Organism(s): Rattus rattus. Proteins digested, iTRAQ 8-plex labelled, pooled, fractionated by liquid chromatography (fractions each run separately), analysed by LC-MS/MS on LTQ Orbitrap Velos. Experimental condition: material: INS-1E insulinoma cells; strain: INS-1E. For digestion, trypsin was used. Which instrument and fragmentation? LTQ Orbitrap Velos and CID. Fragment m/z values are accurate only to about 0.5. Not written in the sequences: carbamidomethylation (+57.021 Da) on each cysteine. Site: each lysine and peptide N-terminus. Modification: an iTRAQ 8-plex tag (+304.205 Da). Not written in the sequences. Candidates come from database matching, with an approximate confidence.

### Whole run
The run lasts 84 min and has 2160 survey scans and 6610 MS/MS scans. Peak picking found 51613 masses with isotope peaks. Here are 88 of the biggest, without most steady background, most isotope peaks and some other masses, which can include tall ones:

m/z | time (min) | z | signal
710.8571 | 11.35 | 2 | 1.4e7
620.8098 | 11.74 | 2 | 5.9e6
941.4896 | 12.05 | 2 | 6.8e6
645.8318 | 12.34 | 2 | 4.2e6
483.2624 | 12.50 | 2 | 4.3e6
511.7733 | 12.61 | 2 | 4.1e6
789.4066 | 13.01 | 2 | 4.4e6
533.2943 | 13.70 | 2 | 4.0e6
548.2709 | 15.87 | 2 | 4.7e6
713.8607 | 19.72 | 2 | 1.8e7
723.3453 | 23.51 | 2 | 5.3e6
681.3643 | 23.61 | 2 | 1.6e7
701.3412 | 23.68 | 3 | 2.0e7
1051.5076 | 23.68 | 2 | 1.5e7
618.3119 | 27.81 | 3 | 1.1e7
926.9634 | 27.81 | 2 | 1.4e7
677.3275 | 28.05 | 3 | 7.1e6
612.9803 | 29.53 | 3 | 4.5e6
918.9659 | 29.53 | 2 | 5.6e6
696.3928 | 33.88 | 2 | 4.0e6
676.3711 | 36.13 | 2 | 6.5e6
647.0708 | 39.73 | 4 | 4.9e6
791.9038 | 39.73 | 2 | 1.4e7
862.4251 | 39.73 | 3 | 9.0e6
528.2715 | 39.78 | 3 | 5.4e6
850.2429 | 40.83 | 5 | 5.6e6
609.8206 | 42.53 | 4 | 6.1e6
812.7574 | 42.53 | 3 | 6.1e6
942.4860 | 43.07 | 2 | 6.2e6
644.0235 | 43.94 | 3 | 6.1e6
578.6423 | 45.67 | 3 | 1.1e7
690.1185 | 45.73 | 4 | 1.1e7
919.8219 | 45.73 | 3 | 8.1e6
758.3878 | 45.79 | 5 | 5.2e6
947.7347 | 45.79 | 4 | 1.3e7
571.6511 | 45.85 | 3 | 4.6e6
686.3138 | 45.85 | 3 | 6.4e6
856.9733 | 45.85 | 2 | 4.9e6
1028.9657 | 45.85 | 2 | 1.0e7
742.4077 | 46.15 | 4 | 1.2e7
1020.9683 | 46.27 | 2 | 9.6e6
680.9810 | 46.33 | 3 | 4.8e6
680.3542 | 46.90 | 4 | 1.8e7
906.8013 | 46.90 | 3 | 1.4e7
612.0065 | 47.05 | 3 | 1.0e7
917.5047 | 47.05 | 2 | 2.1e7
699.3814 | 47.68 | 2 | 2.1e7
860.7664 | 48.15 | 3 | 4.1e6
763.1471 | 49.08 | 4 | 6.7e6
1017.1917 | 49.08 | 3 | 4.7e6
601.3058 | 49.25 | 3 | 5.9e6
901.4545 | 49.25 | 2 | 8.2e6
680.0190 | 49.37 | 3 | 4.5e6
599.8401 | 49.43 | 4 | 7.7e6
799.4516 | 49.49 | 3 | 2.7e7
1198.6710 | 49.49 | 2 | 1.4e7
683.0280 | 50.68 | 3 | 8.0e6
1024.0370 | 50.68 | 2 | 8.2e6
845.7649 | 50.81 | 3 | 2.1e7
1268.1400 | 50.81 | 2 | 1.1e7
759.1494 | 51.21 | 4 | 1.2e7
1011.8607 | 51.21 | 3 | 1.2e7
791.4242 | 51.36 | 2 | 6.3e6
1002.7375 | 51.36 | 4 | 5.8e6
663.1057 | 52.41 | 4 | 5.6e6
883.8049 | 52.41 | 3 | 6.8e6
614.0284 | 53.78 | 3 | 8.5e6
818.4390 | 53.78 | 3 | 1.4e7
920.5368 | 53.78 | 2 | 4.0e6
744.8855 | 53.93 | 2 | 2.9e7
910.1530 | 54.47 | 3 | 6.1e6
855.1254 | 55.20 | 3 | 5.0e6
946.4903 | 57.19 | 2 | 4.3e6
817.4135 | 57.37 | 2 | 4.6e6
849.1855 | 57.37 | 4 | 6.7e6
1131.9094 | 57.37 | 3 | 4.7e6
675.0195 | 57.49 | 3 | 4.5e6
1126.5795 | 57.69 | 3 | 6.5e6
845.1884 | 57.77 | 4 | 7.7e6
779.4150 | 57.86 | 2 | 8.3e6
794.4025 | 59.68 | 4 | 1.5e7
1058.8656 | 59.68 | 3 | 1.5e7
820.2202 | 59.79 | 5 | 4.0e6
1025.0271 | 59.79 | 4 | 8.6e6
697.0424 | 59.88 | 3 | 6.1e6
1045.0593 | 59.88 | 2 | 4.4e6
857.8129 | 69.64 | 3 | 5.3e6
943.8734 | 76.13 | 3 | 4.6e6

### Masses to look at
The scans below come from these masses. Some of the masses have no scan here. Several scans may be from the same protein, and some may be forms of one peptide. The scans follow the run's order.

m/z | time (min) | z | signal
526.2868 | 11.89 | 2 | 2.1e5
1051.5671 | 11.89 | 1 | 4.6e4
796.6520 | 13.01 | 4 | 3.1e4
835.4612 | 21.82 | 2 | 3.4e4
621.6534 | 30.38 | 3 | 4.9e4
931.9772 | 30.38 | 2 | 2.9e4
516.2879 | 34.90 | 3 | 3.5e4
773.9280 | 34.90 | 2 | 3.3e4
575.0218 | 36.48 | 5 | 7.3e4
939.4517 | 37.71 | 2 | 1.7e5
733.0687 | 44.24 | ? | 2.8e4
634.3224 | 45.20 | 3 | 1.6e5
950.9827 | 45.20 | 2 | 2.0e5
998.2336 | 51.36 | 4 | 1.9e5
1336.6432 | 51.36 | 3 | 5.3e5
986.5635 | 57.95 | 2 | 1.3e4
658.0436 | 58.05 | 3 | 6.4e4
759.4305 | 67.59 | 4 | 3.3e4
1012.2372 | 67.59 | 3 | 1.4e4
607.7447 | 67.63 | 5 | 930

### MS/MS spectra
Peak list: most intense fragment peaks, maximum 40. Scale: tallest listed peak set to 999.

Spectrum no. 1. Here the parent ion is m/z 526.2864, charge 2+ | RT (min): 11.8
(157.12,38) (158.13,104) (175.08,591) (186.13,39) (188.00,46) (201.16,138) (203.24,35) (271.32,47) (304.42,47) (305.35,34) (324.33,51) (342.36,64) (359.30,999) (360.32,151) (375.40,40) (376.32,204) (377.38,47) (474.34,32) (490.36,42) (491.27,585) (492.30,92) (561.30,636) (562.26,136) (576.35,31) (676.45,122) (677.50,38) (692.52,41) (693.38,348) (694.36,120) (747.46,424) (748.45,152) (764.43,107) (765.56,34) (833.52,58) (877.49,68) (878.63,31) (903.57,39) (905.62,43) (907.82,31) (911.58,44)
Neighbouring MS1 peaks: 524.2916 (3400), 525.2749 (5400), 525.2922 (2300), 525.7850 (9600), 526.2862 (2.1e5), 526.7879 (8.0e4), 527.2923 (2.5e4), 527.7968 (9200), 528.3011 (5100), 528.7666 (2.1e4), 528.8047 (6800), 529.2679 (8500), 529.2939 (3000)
Assigned peaks: 175.08 (y1), 359.30 (y3), 474.34 (y4), 561.30 (y5), 676.45 (y6), 376.32 (b1), 491.27 (b2), 693.38 (b4), 764.43 (b5), 877.49 (b6), 157.12 (y1-H2O), 158.13 (y1-NH3), 360.32 (y3 isotope), 377.38 (b1 isotope), 492.30 (b2 isotope), 562.26 (y5 isotope), 677.50 (y6 isotope), 694.36 (b4 isotope), 765.56 (b5 isotope), 878.63 (b6 isotope)
Candidate: ADSDAIR [secure, 99%]
From: 55 kDa erythrocyte membrane protein (Mpp1, Q6F6B2, Rattus norvegicus)

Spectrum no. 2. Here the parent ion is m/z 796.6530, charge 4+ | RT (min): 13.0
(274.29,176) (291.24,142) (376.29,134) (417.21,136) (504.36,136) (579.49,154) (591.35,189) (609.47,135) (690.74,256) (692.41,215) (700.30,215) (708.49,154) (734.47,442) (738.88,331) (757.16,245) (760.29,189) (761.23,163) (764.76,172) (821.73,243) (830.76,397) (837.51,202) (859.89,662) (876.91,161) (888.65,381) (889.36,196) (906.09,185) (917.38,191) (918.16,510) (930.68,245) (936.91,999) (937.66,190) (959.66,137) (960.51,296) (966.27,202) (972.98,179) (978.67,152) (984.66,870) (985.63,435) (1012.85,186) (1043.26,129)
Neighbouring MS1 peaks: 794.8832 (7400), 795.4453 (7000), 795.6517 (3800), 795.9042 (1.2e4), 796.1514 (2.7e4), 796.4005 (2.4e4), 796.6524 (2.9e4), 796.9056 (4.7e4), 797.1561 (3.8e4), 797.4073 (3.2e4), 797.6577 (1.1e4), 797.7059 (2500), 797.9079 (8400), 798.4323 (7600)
Assigned peaks: none
Candidate: no peptide assigned

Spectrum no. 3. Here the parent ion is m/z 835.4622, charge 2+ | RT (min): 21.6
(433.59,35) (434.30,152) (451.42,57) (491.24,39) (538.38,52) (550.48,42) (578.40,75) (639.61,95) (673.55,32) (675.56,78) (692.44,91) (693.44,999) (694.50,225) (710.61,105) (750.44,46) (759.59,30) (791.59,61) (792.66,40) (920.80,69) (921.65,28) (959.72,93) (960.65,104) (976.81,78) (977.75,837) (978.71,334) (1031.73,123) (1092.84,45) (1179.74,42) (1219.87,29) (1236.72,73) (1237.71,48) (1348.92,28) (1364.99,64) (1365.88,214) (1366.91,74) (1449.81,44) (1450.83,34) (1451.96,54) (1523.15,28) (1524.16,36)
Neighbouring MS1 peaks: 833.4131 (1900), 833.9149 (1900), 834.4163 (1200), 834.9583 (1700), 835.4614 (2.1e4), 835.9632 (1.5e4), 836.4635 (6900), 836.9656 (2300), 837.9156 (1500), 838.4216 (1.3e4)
Assigned peaks: 451.42 (y1), 538.38 (y2), 639.61 (y3), 710.61 (y4), 920.80 (y6), 977.75 (y7), 1092.84 (y8), 1179.74 (y9), 1236.72 (y10), 434.30 (b1), 491.24 (b2), 578.40 (b3), 693.44 (b4), 750.44 (b5), 960.65 (b7), 1031.73 (b8), 692.44 (y4-H2O), 959.72 (y7-H2O), 675.56 (b4-H2O), 550.48 (a3), 694.50 (b4 isotope), 921.65 (y6 isotope), 978.71 (y7 isotope), 1237.71 (y10 isotope)
Candidate: EGSDGPLATSK [secure, 99%]
From: Signal recognition particle receptor subunit alpha (Srpra, Q3KRC3, Rattus norvegicus)

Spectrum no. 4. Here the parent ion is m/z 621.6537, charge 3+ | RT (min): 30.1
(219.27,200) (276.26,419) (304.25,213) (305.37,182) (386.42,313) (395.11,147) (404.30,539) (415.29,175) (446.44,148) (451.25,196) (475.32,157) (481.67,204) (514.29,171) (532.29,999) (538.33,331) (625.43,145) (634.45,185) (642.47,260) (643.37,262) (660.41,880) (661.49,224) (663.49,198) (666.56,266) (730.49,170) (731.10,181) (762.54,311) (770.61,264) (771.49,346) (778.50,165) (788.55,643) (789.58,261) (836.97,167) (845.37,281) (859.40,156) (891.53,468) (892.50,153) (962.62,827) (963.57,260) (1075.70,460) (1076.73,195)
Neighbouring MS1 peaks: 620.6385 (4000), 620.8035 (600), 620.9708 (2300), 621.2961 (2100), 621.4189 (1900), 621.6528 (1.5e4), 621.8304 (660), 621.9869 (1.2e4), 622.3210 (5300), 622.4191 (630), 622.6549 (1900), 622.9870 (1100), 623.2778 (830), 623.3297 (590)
Assigned peaks: 276.26 (y2), 404.30 (y3), 532.29 (y4), 660.41 (y5), 788.55 (y6), 395.11 (y6²⁺), 451.25 (y7²⁺), 663.49 (b3), 762.54 (b4), 891.53 (b5), 446.44 (b5²⁺), 962.62 (b6), 1075.70 (b7), 538.33 (b7²⁺), 666.56 (b9²⁺), 730.49 (b10²⁺), 845.37 (b12²⁺), 514.29 (y4-H2O), 642.47 (y5-H2O), 643.37 (y5-NH3), 661.49 (y5 isotope), 789.58 (y6 isotope), 892.50 (b5 isotope), 963.57 (b6 isotope), 1076.73 (b7 isotope)
Candidate: NEDVEALQQQQTR [secure, 99%]
From: RILP-like protein 1 (Rilpl1, D3ZUQ0, Rattus norvegicus)

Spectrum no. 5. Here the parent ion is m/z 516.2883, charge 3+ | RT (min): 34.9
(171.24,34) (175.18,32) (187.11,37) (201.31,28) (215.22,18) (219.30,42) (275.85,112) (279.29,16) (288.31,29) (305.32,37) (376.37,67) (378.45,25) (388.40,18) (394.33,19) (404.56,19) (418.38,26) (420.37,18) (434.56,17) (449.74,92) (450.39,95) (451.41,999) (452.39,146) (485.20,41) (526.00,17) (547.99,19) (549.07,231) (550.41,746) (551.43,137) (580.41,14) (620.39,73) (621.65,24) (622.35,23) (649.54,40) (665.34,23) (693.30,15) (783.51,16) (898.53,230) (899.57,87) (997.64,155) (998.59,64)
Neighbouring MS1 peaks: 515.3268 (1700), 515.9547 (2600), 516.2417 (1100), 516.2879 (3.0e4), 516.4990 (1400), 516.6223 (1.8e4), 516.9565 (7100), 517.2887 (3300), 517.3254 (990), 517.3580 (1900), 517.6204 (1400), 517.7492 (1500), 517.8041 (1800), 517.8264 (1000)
Assigned peaks: 451.41 (y1), 550.41 (y2), 275.85 (y2²⁺), 649.54 (y3), 376.37 (b1), 620.39 (b3), 783.51 (b4), 898.53 (b5), 449.74 (b5²⁺), 997.64 (b6), 549.07 (b7²⁺), 452.39 (y1 isotope), 551.43 (y2 isotope), 899.57 (b5 isotope), 998.59 (b6 isotope)
Candidate: AEDYDVVK [secure, 99%]
From: Rho-associated protein kinase 2 (Rock2, Q62868, Rattus norvegicus)

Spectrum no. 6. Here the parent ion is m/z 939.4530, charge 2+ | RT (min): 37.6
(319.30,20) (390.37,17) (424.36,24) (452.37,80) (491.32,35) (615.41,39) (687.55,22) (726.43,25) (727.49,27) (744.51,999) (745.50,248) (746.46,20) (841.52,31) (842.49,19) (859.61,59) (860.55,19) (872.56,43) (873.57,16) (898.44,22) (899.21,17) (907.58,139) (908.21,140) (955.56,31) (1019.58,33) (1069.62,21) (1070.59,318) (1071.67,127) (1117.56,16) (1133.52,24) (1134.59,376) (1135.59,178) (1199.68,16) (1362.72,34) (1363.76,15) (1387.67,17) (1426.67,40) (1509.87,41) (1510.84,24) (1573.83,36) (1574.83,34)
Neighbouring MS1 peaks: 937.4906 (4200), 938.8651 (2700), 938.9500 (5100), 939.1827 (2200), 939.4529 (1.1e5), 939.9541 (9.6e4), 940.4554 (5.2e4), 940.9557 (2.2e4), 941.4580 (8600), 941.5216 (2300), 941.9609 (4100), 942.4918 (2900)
Assigned peaks: 319.30 (y3), 390.37 (y4), 491.32 (y5), 687.55 (y7), 859.61 (y9), 1426.67 (y13), 452.37 (b1), 615.41 (b2), 872.56 (b4), 1019.58 (b5), 1387.67 (b9), 841.52 (y9-H2O), 424.36 (a1), 744.51 (y8 or b3), 1134.59 (y11 or b6), 860.55 (y9 isotope), 873.57 (b4 isotope)
Candidate: FYEQM(+15.99)N(+0.98)GPVTAGSR [uncertain, 60%]
From: Elongation factor 1-delta (Eef1d, Q68FR9, Rattus norvegicus), if the peptide is right

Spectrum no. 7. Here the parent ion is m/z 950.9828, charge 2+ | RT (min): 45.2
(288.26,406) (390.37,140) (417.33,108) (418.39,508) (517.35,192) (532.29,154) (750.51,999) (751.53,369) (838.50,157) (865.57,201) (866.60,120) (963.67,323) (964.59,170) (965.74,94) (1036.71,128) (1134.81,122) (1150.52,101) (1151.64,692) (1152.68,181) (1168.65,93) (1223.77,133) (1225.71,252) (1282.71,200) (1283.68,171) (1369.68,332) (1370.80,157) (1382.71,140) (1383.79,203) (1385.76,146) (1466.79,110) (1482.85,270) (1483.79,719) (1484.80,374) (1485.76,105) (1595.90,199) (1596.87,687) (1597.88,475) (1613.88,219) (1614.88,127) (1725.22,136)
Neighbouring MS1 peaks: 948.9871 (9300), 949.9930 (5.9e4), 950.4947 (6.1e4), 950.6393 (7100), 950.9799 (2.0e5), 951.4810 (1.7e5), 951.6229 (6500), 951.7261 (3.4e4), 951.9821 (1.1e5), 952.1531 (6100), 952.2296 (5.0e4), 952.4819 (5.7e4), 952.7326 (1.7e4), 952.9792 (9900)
Assigned peaks: 288.26 (y2), 417.33 (y3), 750.51 (y6), 865.57 (y7), 1168.65 (y10), 1225.71 (y11), 1282.71 (y12), 1369.68 (y13), 1483.79 (y14), 418.39 (b1), 1036.71 (b8), 1151.64 (b9), 1385.76 (b11), 1613.88 (b13), 1466.79 (b12-H2O), 1595.90 (b13-H2O), 1596.87 (b13-NH3), 390.37 (a1), 532.29 (b2 or y9-H2O²⁺), 751.53 (y6 isotope), 866.60 (y7 isotope), 1152.68 (b9 isotope), 1283.68 (y12 isotope), 1370.80 (y13 isotope), 1597.88 (b13-NH3 isotope), 1614.88 (b13 isotope)
Candidate: LNSGGSSEDSFVEIR [secure, 99%]
From: Optineurin (Optn, Q8R5M4, Rattus norvegicus)

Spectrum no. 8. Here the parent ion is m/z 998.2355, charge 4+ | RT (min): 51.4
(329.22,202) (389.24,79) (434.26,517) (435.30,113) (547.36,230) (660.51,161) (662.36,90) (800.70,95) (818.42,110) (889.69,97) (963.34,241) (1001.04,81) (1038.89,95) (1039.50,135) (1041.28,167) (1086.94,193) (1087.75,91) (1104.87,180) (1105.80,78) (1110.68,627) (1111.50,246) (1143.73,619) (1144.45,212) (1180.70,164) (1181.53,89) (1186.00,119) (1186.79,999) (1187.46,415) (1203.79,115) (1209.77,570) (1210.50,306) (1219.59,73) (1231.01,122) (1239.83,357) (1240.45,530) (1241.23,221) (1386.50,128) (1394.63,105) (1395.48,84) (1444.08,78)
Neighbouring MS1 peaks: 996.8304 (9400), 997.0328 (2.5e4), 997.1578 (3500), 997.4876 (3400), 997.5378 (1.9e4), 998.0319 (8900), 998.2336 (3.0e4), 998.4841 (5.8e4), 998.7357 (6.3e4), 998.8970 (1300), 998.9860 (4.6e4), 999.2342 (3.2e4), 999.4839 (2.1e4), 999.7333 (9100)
Assigned peaks: none
Candidate: unassigned

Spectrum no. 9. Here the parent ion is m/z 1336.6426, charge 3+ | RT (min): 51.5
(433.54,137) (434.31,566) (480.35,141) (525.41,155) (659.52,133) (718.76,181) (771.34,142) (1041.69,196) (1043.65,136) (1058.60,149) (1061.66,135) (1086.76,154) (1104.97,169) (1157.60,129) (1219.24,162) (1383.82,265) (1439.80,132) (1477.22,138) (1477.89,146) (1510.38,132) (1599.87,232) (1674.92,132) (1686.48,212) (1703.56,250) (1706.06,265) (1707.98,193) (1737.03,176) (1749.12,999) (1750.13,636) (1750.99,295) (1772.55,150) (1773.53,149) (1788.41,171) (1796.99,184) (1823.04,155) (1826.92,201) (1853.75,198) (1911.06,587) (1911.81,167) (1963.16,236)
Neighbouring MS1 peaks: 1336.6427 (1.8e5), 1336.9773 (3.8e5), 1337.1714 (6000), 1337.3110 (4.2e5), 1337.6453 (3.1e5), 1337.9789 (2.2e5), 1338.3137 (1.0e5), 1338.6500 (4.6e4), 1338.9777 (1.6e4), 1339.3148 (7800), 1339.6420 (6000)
Assigned peaks: 434.31 (y4), 1674.92 (y32²⁺), 1104.97 (b8), 1749.12 (b14), 1086.76 (b8-H2O or y11-H2O), 1750.13 (b14 isotope)
Candidate: EILGTAQSVGCNVDGRHPHDIIDDINSGAVECPAS [uncertain, 60%]
From: Large ribosomal subunit protein uL11 (Rpl12, P23358, Rattus norvegicus), if the peptide is right

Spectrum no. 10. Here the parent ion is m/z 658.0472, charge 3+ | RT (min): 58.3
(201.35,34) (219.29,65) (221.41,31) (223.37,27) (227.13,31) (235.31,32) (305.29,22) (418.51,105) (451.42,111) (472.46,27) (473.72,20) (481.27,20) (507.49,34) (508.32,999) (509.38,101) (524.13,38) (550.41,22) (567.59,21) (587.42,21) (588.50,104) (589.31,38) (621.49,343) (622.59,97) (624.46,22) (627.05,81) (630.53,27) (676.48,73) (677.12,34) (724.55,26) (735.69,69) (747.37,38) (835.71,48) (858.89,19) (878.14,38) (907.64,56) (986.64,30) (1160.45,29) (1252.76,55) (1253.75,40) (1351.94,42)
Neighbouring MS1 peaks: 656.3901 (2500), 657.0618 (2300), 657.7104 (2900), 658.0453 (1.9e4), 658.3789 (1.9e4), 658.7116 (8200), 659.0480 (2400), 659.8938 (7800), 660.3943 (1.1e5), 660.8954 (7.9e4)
Assigned peaks: 451.42 (y1), 508.32 (y2), 621.49 (y3), 835.71 (y5), 418.51 (b1), 588.50 (b3), 735.69 (b4), 907.64 (b6), 1252.76 (b9), 627.05 (b9²⁺), 1351.94 (b10), 676.48 (b10²⁺), 509.38 (y2 isotope), 589.31 (b3 isotope), 622.59 (y3 isotope), 1253.75 (b9 isotope)
Candidate: LGIFGDTEDVLGK [secure, 99%]
From: Sarcoplasmic/endoplasmic reticulum calcium ATPase 3 (Atp2a3, P18596, Rattus norvegicus)

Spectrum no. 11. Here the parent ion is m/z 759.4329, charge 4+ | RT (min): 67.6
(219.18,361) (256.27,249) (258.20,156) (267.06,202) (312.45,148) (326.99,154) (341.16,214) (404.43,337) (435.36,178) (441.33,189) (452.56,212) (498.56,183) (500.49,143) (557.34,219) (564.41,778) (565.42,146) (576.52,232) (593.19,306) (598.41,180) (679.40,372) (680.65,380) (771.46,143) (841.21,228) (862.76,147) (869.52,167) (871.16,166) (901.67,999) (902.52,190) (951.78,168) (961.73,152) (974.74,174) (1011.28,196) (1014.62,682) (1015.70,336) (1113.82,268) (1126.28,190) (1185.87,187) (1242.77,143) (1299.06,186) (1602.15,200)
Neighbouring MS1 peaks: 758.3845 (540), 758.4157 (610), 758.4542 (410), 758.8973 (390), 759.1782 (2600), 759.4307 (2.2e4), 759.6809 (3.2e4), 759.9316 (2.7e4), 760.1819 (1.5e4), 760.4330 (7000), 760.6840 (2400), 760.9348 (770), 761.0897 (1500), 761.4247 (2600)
Assigned peaks: 435.36 (y3), 564.41 (y4), 679.40 (y5), 869.52 (y12²⁺), 961.73 (y14²⁺), 1011.28 (y15²⁺), 404.43 (b1), 576.52 (b3), 901.67 (b6), 1014.62 (b7), 1113.82 (b8), 593.19 (b9²⁺), 565.42 (y4 isotope), 902.52 (b6 isotope), 1015.70 (b7 isotope)
Candidate: VGDPLDLVALAEQVQKADEFIR [probable, 90%]
From: Similar to human chromosome 1 open reading frame 50 (C5h1orf50, D4A7G9, Rattus norvegicus)

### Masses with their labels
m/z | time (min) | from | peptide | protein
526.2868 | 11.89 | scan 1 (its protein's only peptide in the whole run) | ADSDAIR | Mpp1 (rests on one peptide)
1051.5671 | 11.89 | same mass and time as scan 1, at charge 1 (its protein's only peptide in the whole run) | ADSDAIR | Mpp1 (rests on one peptide)
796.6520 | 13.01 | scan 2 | unknown | -
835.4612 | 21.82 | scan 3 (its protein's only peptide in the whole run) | EGSDGPLATSK | Srpra (rests on one peptide)
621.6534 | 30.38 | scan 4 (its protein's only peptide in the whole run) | NEDVEALQQQQTR | Rilpl1 (rests on one peptide)
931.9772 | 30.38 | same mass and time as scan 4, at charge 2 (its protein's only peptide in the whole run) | NEDVEALQQQQTR | Rilpl1 (rests on one peptide)
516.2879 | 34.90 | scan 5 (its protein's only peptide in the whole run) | AEDYDVVK | Rock2 (rests on one peptide)
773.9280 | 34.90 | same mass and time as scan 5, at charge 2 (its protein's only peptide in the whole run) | AEDYDVVK | Rock2 (rests on one peptide)
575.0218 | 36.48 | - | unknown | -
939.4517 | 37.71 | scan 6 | FYEQM(+15.99)N(+0.98)GPVTAGSR (uncertain) | Eef1d, if the peptide is right
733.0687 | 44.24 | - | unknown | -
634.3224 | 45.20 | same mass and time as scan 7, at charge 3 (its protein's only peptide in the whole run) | LNSGGSSEDSFVEIR | Optn (rests on one peptide)
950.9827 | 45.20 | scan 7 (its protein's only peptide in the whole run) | LNSGGSSEDSFVEIR | Optn (rests on one peptide)
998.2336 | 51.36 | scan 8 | unknown | -
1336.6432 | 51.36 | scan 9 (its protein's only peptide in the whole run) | EILGTAQSVGCNVDGRHPHDIIDDINSGAVECPAS (uncertain) | Rpl12, if the peptide is right (rests on one peptide)
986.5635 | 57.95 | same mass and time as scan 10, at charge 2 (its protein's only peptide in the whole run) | LGIFGDTEDVLGK | Atp2a3 (rests on one peptide)
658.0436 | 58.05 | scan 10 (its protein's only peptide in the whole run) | LGIFGDTEDVLGK | Atp2a3 (rests on one peptide)
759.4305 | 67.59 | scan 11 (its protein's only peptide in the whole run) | VGDPLDLVALAEQVQKADEFIR | C5h1orf50 (rests on one peptide)
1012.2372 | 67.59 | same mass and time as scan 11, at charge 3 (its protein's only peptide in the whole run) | VGDPLDLVALAEQVQKADEFIR | C5h1orf50 (rests on one peptide)
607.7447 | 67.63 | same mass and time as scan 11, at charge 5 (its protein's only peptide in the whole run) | VGDPLDLVALAEQVQKADEFIR | C5h1orf50 (rests on one peptide)